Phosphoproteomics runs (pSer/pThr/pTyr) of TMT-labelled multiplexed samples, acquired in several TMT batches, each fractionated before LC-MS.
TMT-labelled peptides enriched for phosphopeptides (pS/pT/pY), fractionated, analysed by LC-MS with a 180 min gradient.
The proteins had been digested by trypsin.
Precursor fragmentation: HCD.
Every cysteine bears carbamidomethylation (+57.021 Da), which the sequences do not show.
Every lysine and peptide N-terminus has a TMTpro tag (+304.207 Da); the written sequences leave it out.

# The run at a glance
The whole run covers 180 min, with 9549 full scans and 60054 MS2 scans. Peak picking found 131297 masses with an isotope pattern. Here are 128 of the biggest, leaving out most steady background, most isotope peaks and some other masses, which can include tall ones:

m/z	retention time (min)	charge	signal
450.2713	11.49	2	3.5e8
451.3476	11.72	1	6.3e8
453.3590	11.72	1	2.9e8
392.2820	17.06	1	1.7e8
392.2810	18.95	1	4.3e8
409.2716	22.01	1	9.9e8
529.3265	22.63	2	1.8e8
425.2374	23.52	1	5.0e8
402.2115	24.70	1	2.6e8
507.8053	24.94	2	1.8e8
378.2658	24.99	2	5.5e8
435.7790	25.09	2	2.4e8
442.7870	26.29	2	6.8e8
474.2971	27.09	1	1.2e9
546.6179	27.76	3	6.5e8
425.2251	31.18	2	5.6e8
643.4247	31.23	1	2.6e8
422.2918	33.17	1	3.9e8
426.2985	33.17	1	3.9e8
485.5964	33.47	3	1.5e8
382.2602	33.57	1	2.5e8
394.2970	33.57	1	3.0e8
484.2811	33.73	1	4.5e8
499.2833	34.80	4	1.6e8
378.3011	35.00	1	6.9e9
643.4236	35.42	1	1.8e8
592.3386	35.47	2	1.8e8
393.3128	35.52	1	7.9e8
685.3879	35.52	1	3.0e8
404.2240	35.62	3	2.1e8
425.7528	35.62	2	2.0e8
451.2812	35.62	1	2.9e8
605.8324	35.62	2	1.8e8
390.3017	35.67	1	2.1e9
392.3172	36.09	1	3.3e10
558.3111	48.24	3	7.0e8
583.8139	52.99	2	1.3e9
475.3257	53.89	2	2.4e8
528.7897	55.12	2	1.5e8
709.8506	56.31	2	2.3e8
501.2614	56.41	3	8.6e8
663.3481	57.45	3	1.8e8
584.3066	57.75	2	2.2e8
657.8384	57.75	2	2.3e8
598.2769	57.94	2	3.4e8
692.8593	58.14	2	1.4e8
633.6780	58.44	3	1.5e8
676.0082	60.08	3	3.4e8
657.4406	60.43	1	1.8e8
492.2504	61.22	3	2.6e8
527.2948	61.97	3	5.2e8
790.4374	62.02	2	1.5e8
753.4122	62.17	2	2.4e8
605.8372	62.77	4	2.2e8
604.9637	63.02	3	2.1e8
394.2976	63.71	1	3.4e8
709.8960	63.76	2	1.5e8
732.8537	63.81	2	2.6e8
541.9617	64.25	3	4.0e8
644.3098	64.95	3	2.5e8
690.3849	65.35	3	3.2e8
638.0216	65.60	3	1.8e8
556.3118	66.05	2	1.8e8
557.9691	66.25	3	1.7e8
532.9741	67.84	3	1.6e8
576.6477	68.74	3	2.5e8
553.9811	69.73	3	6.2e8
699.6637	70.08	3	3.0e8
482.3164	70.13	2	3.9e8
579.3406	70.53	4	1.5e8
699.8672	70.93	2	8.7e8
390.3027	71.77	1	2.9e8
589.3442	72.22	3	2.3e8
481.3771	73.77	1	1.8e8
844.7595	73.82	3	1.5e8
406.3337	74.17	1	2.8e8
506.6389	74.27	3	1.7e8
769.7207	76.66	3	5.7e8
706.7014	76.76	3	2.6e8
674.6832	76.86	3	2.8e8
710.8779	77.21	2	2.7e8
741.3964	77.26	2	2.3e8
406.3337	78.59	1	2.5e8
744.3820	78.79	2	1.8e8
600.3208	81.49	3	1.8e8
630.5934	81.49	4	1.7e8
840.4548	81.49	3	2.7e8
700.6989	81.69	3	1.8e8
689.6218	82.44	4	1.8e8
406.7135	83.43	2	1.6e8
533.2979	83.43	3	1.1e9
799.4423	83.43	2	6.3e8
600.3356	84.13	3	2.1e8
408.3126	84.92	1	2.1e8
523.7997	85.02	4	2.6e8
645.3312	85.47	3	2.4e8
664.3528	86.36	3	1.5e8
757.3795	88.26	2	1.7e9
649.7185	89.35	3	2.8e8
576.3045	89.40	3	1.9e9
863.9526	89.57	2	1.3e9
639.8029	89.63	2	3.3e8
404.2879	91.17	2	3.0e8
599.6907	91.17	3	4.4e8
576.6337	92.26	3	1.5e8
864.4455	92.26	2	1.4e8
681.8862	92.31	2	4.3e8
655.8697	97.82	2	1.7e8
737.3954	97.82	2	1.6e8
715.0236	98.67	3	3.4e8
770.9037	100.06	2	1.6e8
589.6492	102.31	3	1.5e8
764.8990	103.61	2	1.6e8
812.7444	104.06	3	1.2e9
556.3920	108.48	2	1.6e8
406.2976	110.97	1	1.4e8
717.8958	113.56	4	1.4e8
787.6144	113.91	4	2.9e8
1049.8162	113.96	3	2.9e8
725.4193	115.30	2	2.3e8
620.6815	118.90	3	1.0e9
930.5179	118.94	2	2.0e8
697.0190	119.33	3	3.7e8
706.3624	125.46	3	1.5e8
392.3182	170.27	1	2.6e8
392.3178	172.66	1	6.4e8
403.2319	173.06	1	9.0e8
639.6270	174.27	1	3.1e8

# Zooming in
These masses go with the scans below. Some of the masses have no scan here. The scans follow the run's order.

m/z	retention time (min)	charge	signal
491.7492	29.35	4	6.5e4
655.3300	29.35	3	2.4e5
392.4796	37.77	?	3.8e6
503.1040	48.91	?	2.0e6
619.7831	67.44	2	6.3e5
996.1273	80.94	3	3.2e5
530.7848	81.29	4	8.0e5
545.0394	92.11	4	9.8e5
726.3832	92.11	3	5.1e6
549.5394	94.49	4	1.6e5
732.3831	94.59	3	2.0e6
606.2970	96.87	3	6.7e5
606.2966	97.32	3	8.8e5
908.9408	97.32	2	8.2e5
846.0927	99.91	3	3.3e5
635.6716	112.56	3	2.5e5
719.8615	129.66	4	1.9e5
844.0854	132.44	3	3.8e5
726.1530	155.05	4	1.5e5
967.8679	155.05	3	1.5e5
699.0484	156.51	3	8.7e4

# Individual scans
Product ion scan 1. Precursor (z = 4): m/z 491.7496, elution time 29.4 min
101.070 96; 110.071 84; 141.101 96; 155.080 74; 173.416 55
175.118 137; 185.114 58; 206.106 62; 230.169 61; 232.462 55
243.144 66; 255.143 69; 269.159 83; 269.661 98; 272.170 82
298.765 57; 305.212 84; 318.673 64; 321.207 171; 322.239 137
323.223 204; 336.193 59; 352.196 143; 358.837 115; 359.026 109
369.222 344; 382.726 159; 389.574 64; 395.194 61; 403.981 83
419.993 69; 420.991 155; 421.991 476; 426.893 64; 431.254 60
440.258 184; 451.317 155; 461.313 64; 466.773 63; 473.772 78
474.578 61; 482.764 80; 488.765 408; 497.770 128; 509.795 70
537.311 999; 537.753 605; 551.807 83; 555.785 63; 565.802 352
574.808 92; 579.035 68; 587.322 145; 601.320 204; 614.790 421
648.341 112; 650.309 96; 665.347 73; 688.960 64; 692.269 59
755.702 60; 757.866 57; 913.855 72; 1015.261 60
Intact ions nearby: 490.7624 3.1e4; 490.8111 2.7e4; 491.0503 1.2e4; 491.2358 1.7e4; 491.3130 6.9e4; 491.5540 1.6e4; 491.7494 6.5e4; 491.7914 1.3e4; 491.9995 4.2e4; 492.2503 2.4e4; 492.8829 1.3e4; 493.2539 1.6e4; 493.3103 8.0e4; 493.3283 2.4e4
Interpreted peaks: y_1 (175.12), y_2 (272.17), y_3 (369.22), y_3(2+) (185.11), y_4 (440.26), y_5 (537.31), y_5(2+) (269.16), b_1 (461.31), b_6(2+) (537.75), b_6(3+) (358.84), b_8(2+) (614.79), b_9(2+) (650.31), y_2-17 (255.14), y_3-17 (352.20), y_6-17 (648.34), b_4-98(2+) (382.73), b_5-98(2+) (431.25), b_6-98(2+) (488.77), b_8-98(2+) (565.80), b_9-98(2+) (601.32), b_10-98(2+) (665.35), int. PG (155.08), immonium Q (101.07), immonium H (110.07), tag ion (305.21)
Top hit: RPHS(+79.97)PDPGAQPAPPR
Confidence in the match: secure
Alternative assignments: none

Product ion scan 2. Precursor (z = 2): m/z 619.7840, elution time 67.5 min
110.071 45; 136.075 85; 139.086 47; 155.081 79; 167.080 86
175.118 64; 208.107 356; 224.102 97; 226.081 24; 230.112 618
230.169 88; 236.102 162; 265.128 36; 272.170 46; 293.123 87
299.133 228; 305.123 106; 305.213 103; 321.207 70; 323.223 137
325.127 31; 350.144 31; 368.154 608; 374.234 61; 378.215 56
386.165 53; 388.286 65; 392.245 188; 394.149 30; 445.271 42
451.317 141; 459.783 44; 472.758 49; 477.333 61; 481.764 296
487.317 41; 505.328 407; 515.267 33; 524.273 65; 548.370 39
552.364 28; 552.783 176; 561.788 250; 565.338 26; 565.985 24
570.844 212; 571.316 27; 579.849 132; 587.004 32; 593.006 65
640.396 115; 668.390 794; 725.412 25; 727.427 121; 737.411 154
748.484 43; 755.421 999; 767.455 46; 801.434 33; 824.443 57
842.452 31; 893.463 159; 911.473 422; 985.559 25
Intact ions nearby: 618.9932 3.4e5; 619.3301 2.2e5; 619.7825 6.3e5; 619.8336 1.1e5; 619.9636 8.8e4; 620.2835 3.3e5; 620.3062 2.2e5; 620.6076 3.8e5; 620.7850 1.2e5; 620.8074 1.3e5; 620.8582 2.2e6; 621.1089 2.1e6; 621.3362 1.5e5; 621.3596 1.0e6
Interpreted peaks: y_3 (230.11), b_1 (392.25), b_2 (505.33), b_3 (668.39), b_4 (755.42), b_5 (842.45), y_4-98 (299.13), y_5-98 (386.17), b_2-18 (487.32), b_4-18 (737.41), b_5-18 (824.44), b_6-98 (911.47), a_2 (477.33), a_3 (640.40), a_4 (727.43), int. PG (155.08), immonium Y (136.08), tag ion (305.21)
Top hit: SLYSSS(+79.97)PGG
Confidence in the match: secure
Alternative assignments: none

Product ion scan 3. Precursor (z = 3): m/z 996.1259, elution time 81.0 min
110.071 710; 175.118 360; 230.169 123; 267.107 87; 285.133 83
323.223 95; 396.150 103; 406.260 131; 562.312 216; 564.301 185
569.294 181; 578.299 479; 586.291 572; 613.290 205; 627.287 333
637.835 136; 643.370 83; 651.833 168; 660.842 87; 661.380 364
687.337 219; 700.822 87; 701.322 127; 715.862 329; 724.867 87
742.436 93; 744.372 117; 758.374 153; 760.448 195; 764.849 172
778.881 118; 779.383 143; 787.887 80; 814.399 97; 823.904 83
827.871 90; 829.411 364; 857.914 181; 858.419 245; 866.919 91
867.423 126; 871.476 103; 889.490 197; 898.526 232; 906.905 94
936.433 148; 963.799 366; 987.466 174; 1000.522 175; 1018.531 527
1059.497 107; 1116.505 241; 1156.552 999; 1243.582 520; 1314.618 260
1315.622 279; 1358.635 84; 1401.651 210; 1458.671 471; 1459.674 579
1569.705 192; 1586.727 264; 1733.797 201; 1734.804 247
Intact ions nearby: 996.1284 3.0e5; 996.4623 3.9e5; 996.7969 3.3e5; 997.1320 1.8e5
Interpreted peaks: y_1 (175.12), y_6 (586.29), y_7 (687.34), y_8 (758.37), y_9 (829.41), y_11 (1059.50), y_12 (1156.55), y_13 (1243.58), y_14 (1314.62), y_15 (1401.65), y_16 (1458.67), y_17 (1586.73), y_18 (1733.80), b_1 (406.26), b_5 (858.42), b_6 (987.47), b_7 (1116.51), b_8(2+) (627.29), b_9(2+) (700.82), b_10(2+) (764.85), y_6-17(2+) (285.13), y_13-18(2+) (613.29), y_17-17 (1569.71), b_3-98 (562.31), b_4-98 (661.38), b_5-98 (760.45), b_6-98 (889.49), b_7-98 (1018.53), b_8-98(2+) (578.30), b_9-98(2+) (651.83), b_10-98(2+) (715.86), b_11-98(2+) (744.37), b_12-98(2+) (787.89), b_12-18(2+) (827.87), b_14-98(2+) (866.92), b_14-18(2+) (906.91), int. EH (267.11), int. EEH (396.15), immonium H (110.07), b_9(2+) 13C (701.32), b_14-98(2+) 13C (867.42), y_14 13C (1315.62), y_16 13C (1459.67), y_18 13C (1734.80)
Top hit: TSS(+79.97)VVEEHFQGSASPTEAATPAAGDR
Confidence in the match: favoured
Alternative assignments: TS(+79.97)SVVEEHFQGSASPTEAATPAAGDR (outside chance)
Same sequence; the site is what is uncertain.

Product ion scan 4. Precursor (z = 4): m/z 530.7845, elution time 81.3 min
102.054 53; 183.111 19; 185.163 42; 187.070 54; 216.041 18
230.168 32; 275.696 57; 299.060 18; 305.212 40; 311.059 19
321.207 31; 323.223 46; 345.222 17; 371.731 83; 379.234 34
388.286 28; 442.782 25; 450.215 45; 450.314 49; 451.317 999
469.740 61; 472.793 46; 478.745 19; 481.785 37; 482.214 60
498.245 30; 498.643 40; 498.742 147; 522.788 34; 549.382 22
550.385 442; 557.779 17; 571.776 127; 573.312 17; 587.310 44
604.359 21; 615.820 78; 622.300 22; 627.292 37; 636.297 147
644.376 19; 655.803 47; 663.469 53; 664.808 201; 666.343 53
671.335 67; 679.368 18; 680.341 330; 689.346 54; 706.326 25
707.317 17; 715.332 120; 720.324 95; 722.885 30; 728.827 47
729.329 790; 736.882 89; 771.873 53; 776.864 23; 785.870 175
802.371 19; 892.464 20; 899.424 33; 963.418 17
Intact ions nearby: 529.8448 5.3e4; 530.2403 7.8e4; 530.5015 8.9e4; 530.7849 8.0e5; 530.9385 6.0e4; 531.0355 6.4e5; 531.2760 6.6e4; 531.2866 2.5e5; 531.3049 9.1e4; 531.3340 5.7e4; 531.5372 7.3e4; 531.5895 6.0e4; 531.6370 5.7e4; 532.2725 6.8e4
Interpreted peaks: y_1 (451.32), y_2 (550.39), y_2(2+) (275.70), y_3 (663.47), b_5(2+) (478.75), b_7(2+) (571.78), b_8(2+) (636.30), b_9(2+) (664.81), b_10(2+) (729.33), b_11(2+) (785.87), b_3-98 (644.38), b_4-98(2+) (379.23), b_5-18(2+) (469.74), b_6-17(2+) (498.74), b_7-98(2+) (522.79), b_8-98(2+) (587.31), b_8-18(2+) (627.29), b_9-98(2+) (615.82), b_9-18(2+) (655.80), b_10-98(2+) (680.34), b_10-18(2+) (720.32), b_11-98(2+) (736.88), b_11-18(2+) (776.86), int. GE (187.07), immonium E (102.05), tag ion (305.21)
Top hit: RNS(+79.97)LTGEEGELVK
Confidence in the match: favoured
Alternative assignments: RNSLT(+79.97)GEEGELVK (outside chance)
Same sequence; the site is what is uncertain.

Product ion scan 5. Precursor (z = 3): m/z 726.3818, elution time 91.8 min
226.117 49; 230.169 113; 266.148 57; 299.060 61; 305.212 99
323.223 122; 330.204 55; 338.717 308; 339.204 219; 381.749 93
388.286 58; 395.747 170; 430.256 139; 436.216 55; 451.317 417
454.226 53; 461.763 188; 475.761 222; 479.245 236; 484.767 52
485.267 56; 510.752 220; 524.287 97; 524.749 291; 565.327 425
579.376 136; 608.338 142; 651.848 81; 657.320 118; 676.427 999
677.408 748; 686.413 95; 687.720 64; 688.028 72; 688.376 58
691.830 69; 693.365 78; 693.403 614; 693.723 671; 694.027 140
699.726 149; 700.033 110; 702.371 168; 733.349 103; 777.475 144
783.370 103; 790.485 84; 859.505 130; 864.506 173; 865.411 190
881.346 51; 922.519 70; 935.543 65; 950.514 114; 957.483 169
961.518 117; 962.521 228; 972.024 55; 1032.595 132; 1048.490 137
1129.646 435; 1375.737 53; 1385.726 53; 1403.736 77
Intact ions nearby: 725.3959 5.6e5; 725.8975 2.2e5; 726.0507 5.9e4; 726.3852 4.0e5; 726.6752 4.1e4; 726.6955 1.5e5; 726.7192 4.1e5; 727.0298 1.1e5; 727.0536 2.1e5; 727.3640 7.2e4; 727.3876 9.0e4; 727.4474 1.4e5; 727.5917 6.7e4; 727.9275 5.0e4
Interpreted peaks: y_1 (451.32), y_2 (579.38), y_3 (676.43), y_3(2+) (338.72), y_4 (777.48), y_5 (864.51), y_6 (935.54), y_7 (1032.60), y_8 (1129.65), y_8(2+) (565.33), b_5 (1048.49), b_5(2+) (524.75), b_8(2+) (657.32), y_3-17(2+) (330.20), y_10-17 (1385.73), y_10-17(2+) (693.37), b_3-98 (677.41), b_3-98(2+) (339.20), b_4-98 (790.49), b_4-98(2+) (395.75), b_4-17(2+) (436.22), b_5-98 (950.51), b_5-98(2+) (475.76), b_6-98(2+) (524.29), b_9-98(2+) (651.85), b_9-18(2+) (691.83), b_10-98 (1403.74), b_10-98(2+) (702.37), precursor-98(3+) (693.72), int. PQ (226.12), int. PPA (266.15), int. PPAST (454.23), tag ion (305.21)
Top hit: RFS(+79.97)LCPPASTPQK
Confidence in the match: secure
Alternative assignments: none

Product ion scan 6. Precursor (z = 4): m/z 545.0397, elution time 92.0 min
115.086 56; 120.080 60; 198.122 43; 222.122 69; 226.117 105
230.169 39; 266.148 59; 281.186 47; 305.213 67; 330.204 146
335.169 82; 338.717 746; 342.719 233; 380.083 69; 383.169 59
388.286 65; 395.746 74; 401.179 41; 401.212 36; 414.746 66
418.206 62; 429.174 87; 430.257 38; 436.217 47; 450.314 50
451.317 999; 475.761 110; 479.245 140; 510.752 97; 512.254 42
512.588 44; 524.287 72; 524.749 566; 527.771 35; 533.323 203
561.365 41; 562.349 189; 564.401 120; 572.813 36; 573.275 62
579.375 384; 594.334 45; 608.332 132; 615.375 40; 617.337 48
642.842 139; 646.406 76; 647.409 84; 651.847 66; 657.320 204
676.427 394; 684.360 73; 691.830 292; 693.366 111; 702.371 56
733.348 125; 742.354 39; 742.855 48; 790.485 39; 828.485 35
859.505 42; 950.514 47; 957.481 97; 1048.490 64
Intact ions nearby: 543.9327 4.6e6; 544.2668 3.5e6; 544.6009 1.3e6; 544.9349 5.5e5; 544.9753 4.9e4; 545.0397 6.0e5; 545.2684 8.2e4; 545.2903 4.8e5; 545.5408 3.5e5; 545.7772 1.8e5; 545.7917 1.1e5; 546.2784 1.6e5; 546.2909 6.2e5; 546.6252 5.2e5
Same neutral mass as scan 5, at another charge and at about the same time. Shared peaks include scan 5's b_5, b_5(2+), b_8(2+), y_1, y_2, y_3 and y_3(2+).
Interpreted peaks: y_1 (451.32), y_2 (579.38), y_3 (676.43), y_3(2+) (338.72), b_5 (1048.49), b_5(2+) (524.75), b_6(2+) (573.28), b_8(2+) (657.32), y_2-18 (561.37), y_2-17 (562.35), y_3-17(2+) (330.20), y_10-17(2+) (693.37), b_4-98 (790.49), b_4-98(2+) (395.75), b_4-17(2+) (436.22), b_5-98 (950.51), b_5-98(2+) (475.76), b_6-98(2+) (524.29), b_7-98(2+) (572.81), b_8-98(2+) (608.33), b_9-98(2+) (651.85), b_9-18(2+) (691.83), b_10-98(2+) (702.37), b_10-18(2+) (742.35), int. PQ-28 (198.12), int. PQ (226.12), int. PPA (266.15), immonium F (120.08), tag ion (305.21), b_10-18(2+) 13C (742.86)
Top hit: RFS(+79.97)LCPPASTPQK
Confidence in the match: probable
Alternative assignments: none

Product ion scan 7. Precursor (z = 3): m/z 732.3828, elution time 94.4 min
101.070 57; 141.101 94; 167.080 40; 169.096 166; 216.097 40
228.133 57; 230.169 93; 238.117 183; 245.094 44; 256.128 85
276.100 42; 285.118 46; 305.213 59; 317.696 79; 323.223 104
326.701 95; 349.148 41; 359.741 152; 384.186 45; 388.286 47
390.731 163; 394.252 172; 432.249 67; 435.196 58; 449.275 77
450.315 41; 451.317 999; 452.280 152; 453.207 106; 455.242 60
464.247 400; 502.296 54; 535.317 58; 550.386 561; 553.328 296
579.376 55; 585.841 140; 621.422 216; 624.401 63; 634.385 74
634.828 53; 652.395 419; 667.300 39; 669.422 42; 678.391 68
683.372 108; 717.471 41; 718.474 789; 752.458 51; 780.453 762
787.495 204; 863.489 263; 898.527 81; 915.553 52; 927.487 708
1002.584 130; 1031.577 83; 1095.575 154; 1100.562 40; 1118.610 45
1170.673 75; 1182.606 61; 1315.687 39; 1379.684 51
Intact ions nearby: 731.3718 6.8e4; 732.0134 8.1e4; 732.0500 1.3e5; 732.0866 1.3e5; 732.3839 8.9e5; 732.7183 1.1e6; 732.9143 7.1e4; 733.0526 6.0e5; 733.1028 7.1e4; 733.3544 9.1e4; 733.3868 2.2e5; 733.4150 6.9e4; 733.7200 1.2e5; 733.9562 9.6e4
Interpreted peaks: y_1 (451.32), y_2 (550.39), y_3 (621.42), y_4 (718.47), y_4(2+) (359.74), y_7 (1100.56), y_9(2+) (634.83), b_1 (452.28), b_2 (553.33), b_3 (652.40), b_4 (780.45), b_5 (927.49), b_7 (1095.58), b_8 (1182.61), y_5-98 (787.50), y_5-98(2+) (394.25), y_6-98 (915.55), y_7-98 (1002.58), y_9-98 (1170.67), y_9-98(2+) (585.84), b_2-18 (535.32), b_3-18 (634.39), b_5-64 (863.49), b_7-64 (1031.58), b_8-64 (1118.61), b_10-98 (1379.68), a_3 (624.40), a_4 (752.46), int. PA-28 (141.10), int. PA (169.10), int. SQ (216.10), int. VQ (228.13), int. PAS-18 (238.12), int. M(+15.99)P (245.09), int. PAS (256.13), int. QM(+15.99) (276.10), int. PASQ (384.19), immonium Q (101.07), tag ion (305.21)
Top hit: FTVQM(+15.99)PASQS(+79.97)PAVK
Confidence in the match: secure
Alternative assignments: none

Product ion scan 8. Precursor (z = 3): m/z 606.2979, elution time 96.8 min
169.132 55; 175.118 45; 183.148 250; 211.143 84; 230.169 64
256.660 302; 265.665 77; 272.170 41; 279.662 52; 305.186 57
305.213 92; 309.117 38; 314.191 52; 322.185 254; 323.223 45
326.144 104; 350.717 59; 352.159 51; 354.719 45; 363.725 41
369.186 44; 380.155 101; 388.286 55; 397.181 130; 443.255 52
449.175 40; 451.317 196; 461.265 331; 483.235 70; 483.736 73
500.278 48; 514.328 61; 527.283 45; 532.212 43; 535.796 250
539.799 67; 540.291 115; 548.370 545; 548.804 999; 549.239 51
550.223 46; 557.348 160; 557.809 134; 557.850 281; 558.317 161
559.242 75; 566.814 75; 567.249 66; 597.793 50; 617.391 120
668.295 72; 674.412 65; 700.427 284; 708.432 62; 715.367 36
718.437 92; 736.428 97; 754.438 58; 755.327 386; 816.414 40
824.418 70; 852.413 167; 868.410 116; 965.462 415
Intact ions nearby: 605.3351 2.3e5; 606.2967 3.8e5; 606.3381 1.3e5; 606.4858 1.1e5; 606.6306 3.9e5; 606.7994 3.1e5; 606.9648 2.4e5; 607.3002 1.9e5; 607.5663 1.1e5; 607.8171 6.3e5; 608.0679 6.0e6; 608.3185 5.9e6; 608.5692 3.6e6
Interpreted peaks: y_1 (175.12), y_2 (322.19), y_6 (668.30), y_7 (755.33), y_8 (868.41), y_9 (965.46), y_9(2+) (483.24), b_2 (559.24), b_5 (852.41), b_2-98 (461.27), b_3-98 (558.32), b_5-98 (754.44), a_5 (824.42), tag ion (305.21), y_9(2+) 13C (483.74)
Top hit: SS(+79.97)PPVPLSGSSDFR
Confidence in the match: probable
Alternative assignments: S(+79.97)SPPVPLSGSSDFR (outside chance)
Same sequence; the site is what is uncertain.

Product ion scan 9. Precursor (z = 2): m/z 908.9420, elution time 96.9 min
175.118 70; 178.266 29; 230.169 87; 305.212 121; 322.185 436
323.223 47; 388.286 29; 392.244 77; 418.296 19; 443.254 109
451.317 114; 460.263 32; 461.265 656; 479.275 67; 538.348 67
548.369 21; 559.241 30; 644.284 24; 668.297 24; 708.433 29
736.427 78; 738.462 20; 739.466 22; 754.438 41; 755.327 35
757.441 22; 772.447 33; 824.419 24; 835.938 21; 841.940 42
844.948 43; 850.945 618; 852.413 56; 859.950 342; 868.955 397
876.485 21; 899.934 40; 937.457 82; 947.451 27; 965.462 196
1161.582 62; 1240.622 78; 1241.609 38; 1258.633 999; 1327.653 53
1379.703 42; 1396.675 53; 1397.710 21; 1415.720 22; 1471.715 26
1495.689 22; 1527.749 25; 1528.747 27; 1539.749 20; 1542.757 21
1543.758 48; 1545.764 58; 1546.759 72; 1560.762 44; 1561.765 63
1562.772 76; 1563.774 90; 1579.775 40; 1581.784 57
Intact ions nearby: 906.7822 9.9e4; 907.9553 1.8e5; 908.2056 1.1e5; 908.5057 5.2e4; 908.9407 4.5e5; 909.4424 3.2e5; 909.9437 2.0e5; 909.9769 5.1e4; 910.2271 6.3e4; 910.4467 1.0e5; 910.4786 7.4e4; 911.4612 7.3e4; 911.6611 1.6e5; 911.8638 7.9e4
Same neutral mass as scan 8, at another charge and at about the same time. Shared peaks include that scan's b_2, b_5, y_1, y_2, y_6, y_7 and y_9.
Interpreted peaks: y_1 (175.12), y_2 (322.19), y_6 (668.30), y_7 (755.33), y_9 (965.46), y_11 (1161.58), y_12 (1258.63), b_1 (392.24), b_2 (559.24), b_5 (852.41), b_12 (1495.69), y_9-18 (947.45), y_12-18 (1240.62), y_12-17 (1241.61), y_13-98 (1327.65), b_2-98 (461.27), b_5-98 (754.44), b_12-98 (1397.71), a_5 (824.42), precursor-98(2+) (859.95), precursor-18(2+) (899.93), tag ion (305.21)
Top hit: SS(+79.97)PPVPLSGSSDFR
Confidence in the match: secure
Alternative assignments: none

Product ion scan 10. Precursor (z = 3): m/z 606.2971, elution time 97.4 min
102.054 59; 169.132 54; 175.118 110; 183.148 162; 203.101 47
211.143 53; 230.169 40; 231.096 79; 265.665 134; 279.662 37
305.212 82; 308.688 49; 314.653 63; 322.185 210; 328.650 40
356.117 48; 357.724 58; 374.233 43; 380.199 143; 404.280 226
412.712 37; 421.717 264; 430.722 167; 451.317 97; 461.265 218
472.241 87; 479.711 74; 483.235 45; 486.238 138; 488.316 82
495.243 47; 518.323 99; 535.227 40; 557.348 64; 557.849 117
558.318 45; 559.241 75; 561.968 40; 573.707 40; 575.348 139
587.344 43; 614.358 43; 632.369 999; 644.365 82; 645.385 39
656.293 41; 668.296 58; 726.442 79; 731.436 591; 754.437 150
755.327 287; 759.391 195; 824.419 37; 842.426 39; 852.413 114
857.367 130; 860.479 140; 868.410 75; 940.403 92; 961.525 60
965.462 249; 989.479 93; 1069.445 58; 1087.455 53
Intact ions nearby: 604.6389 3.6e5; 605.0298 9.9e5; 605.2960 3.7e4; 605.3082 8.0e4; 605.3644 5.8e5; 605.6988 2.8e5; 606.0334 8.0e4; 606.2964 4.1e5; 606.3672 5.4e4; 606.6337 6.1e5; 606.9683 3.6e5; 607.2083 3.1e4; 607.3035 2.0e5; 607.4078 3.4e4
The same neutral mass as scan 9, at another charge. A modification may sit on another residue here, which would move the fragments between the two sites. Shared peaks include that scan's b_2, b_5, y_1, y_2, y_6, y_7 and y_9.
Interpreted peaks: y_1 (175.12), y_2 (322.19), y_6 (668.30), y_7 (755.33), y_8 (868.41), y_9 (965.46), y_9(2+) (483.24), b_2 (559.24), b_3 (656.29), b_5 (852.41), b_2-98 (461.27), b_3-98 (558.32), b_5-98 (754.44), a_5 (824.42), tag ion (305.21)
Top hit: S(+79.97)SPPVPLSGSSDFR
Confidence in the match: uncertain
Alternative assignments: SS(+79.97)PPVPLSGSSDFR (uncertain)
Same sequence; the site is what is uncertain.

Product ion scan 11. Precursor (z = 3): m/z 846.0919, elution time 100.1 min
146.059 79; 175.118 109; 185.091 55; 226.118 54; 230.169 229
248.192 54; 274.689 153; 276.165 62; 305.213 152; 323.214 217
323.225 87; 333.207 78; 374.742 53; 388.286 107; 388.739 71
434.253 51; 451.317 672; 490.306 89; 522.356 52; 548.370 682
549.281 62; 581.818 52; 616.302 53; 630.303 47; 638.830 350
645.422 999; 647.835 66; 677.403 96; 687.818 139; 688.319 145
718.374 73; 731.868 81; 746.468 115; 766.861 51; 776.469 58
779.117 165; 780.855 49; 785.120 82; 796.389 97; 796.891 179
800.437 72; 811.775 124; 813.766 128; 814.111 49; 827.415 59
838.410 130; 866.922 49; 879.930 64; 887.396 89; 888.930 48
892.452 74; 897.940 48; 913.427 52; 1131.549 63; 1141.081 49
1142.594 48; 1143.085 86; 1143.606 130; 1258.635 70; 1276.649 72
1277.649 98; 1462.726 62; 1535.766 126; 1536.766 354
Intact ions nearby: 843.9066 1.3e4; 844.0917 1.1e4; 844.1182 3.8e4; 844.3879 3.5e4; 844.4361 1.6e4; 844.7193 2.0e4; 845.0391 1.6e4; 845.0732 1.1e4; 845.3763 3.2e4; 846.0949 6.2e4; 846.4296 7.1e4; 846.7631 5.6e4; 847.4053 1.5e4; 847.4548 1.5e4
Interpreted peaks: y_1 (451.32), y_2 (548.37), y_2(2+) (274.69), y_3 (645.42), y_3(2+) (323.21), y_4 (746.47), y_7(2+) (581.82), b_6 (1131.55), b_7(2+) (630.30), b_8(2+) (687.82), b_9(2+) (780.86), b_3-98 (677.40), b_4-98 (776.47), b_4-98(2+) (388.74), b_8-98 (1276.65), b_8-98(2+) (638.83), b_9-98 (1462.73), b_9-98(2+) (731.87), b_10-98(2+) (796.39), b_11-17(2+) (887.40), tag ion (305.21), b_8(2+) 13C (688.32), b_10-98(2+) 13C (796.89), b_8-98 13C (1277.65)
Top hit: RFS(+79.97)VQEQDWETTPPK
Confidence in the match: probable
Alternative assignments: none

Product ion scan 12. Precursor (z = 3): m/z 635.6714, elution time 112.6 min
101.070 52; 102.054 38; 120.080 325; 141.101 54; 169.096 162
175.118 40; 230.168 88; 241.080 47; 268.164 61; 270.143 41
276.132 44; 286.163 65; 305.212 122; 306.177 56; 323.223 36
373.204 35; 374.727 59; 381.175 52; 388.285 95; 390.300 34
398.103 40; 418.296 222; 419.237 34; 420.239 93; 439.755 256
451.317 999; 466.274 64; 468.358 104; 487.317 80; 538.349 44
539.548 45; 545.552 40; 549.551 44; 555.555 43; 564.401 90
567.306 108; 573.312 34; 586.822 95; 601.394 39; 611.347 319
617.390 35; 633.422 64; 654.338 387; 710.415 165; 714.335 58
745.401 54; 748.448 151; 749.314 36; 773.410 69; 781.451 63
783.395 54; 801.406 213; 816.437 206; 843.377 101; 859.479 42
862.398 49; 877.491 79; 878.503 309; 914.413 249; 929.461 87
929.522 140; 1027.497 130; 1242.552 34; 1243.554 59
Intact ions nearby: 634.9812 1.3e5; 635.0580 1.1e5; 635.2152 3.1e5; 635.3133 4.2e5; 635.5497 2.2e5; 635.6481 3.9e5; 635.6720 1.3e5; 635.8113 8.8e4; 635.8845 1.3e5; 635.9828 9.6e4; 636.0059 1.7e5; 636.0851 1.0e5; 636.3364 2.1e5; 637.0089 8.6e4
Interpreted peaks: y_1 (451.32), y_2 (611.35), y_2(2+) (306.18), y_3 (710.42), y_4 (781.45), y_5 (878.50), y_5(2+) (439.76), b_3 (714.34), b_4 (843.38), b_5 (914.41), b_6 (1027.50), b_2-98 (487.32), b_4-98 (745.40), b_5-98 (816.44), b_6-98 (929.52), int. PA-28 (141.10), int. PA (169.10), int. PAV (268.16), immonium E (102.05), tag ion (305.21)
Top hit: S(+79.97)IEEAIPAVCK
Confidence in the match: probable
Alternative assignments: none

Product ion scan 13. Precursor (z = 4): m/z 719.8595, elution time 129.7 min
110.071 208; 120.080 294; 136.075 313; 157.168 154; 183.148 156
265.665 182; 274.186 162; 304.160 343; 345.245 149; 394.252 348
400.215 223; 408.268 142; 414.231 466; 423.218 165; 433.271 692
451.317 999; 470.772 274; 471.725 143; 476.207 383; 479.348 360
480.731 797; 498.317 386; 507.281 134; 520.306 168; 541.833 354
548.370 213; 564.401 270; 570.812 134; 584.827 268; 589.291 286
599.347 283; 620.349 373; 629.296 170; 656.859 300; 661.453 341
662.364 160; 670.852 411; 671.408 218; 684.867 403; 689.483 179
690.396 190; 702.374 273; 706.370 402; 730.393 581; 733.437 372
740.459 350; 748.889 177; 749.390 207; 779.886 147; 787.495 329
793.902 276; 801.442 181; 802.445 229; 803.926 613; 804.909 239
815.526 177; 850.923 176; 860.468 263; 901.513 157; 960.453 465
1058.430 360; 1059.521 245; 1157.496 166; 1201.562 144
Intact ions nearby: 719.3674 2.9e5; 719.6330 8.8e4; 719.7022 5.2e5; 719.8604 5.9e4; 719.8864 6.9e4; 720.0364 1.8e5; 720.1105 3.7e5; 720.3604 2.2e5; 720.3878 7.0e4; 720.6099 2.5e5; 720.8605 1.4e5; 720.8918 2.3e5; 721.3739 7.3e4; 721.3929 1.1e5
Interpreted peaks: y_1 (451.32), y_2 (548.37), y_6(2+) (498.32), y_7(2+) (541.83), y_8(2+) (599.35), y_9(2+) (656.86), y_10(2+) (730.39), y_11(2+) (803.93), y_12(2+) (860.47), y_18(2+) (1201.56), b_7 (1058.43), b_8 (1157.50), b_7-98 (960.45), b_8-98 (1059.52), immonium F (120.08)
Top hit: GIS(+79.97)EGDDVLFFDDSPPPRPK
Confidence in the match: probable
Alternative assignments: none

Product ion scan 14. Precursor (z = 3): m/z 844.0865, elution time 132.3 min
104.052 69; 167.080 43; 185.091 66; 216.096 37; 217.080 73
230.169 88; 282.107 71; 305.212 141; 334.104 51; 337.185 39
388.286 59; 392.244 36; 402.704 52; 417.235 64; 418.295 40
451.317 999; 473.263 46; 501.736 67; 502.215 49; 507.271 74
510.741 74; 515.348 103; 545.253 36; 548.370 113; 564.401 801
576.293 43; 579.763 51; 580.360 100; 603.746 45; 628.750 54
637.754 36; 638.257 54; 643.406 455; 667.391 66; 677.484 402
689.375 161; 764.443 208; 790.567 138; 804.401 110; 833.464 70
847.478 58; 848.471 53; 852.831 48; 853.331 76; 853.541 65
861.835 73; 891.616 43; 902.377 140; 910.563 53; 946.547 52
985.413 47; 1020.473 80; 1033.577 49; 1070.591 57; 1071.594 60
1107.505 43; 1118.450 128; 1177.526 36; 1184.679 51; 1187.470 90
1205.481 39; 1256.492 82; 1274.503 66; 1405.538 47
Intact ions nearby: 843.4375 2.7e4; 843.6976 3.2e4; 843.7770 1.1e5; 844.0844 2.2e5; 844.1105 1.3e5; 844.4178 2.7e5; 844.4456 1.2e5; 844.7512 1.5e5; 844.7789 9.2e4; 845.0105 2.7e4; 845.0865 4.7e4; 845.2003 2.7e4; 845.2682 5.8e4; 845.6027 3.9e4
Interpreted peaks: y_1 (451.32), y_2 (564.40), y_3 (677.48), y_4 (790.57), y_5 (891.62), b_1 (392.24), b_2 (507.27), b_5 (902.38), b_7 (1118.45), b_8 (1205.48), b_3-98 (576.29), b_4-98 (689.38), b_5-98 (804.40), b_6-18 (985.41), b_7-98 (1020.47), b_8-98 (1107.51), b_8-18 (1187.47), b_9-18 (1274.50), b_10-18 (1405.54), int. DT (217.08), int. SMD (334.10), immonium M (104.05), tag ion (305.21)
Top hit: SDS(+79.97)LDTDSSMDTTLILK
Confidence in the match: secure
Alternative assignments: none

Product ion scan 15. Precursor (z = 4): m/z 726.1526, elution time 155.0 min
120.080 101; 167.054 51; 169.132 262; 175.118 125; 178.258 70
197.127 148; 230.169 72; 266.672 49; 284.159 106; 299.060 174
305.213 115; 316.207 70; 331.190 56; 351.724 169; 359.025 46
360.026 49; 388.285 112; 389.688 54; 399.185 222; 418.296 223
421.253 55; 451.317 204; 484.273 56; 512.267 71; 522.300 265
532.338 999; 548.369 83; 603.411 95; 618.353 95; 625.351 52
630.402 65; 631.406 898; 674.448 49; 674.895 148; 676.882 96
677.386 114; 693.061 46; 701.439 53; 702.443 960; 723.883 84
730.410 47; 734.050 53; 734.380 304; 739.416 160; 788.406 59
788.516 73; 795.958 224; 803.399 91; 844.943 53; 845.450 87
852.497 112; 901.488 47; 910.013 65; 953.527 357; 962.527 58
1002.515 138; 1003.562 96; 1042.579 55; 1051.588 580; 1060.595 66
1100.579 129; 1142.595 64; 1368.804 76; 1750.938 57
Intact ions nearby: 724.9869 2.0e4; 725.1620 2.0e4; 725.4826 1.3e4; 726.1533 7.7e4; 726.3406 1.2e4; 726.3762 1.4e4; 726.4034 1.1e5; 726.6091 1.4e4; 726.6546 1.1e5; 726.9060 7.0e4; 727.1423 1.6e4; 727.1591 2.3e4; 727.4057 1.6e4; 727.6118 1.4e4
Interpreted peaks: y_1 (175.12), y_3 (421.25), y_4 (522.30), y_6 (734.38), y_9(2+) (723.88), y_10(2+) (788.41), y_11(2+) (844.94), y_12(2+) (901.49), y_14(2+) (1002.52), y_16(2+) (1100.58), y_16(3+) (734.05), b_1 (418.30), b_2 (532.34), b_3 (631.41), b_4 (702.44), y_7-98 (803.40), y_8-98(2+) (618.35), y_9-98(2+) (674.90), y_10-98(2+) (739.42), y_11-98(2+) (795.96), y_12-98(2+) (852.50), y_13-98(2+) (910.01), y_14-98(2+) (953.53), y_16-98(2+) (1051.59), a_3 (603.41), a_4 (674.45), int. PV-28 (169.13), int. PV (197.13), int. PVS (284.16), int. PVSD (399.19), int. PVSDI (512.27), int. PVSDII (625.35), int. IEIK (788.52), immonium F (120.08), tag ion (305.21), y_11(2+) 13C (845.45)
Top hit: LNVAPVSDIIEIKS(+79.97)PDTFVR
Confidence in the match: secure
Alternative assignments: none

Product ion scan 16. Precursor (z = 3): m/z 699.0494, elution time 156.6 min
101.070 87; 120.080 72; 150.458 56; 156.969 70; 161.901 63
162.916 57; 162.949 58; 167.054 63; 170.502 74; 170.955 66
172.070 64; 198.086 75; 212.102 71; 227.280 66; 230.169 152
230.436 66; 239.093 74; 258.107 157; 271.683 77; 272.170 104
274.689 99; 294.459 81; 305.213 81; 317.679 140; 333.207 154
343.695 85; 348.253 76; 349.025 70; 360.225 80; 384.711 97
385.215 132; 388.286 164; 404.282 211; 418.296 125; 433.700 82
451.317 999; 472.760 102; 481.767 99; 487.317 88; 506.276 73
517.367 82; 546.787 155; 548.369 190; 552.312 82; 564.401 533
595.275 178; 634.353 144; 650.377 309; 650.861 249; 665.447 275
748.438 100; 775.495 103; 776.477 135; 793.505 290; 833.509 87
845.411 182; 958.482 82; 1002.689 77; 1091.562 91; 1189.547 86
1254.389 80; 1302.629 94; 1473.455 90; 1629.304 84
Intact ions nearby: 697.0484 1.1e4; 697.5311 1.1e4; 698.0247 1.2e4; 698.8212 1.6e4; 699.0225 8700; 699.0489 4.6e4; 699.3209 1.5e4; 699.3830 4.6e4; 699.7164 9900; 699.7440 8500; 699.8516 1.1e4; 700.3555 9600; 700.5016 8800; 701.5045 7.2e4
Interpreted peaks: y_1 (451.32), y_2 (564.40), y_3 (665.45), y_4 (793.51), b_1 (418.30), b_4 (845.41), b_7 (1189.55), b_8 (1302.63), y_4-18 (775.50), y_4-17 (776.48), b_2-98 (487.32), b_3-98 (634.35), b_7-98 (1091.56), immonium Q (101.07), tag ion (305.21)
Top hit: LS(+79.97)M(+15.99)LSQEIQTLK
Confidence in the match: secure
Alternative assignments: none

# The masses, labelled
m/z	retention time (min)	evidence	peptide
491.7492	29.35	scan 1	RPHS(+79.97)PDPGAQPAPPR
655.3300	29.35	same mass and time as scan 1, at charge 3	RPHS(+79.97)PDPGAQPAPPR
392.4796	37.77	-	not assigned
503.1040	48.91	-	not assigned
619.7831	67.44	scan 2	SLYSSS(+79.97)PGG
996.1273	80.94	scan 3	TSS(+79.97)VVEEHFQGSASPTEAATPAAGDR (site uncertain)
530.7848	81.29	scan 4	RNS(+79.97)LTGEEGELVK (site uncertain)
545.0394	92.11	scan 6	RFS(+79.97)LCPPASTPQK
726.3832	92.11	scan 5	RFS(+79.97)LCPPASTPQK
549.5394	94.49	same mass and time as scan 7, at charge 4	FTVQM(+15.99)PASQS(+79.97)PAVK
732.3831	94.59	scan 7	FTVQM(+15.99)PASQS(+79.97)PAVK
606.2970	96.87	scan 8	SS(+79.97)PPVPLSGSSDFR (site uncertain)
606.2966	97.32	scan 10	S(+79.97)SPPVPLSGSSDFR (site uncertain)
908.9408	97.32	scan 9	SS(+79.97)PPVPLSGSSDFR
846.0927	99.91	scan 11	RFS(+79.97)VQEQDWETTPPK
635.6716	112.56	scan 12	S(+79.97)IEEAIPAVCK
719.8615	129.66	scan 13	GIS(+79.97)EGDDVLFFDDSPPPRPK
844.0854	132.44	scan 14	SDS(+79.97)LDTDSSMDTTLILK
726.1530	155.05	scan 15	LNVAPVSDIIEIKS(+79.97)PDTFVR
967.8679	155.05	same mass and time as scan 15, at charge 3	LNVAPVSDIIEIKS(+79.97)PDTFVR
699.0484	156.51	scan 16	LS(+79.97)M(+15.99)LSQEIQTLK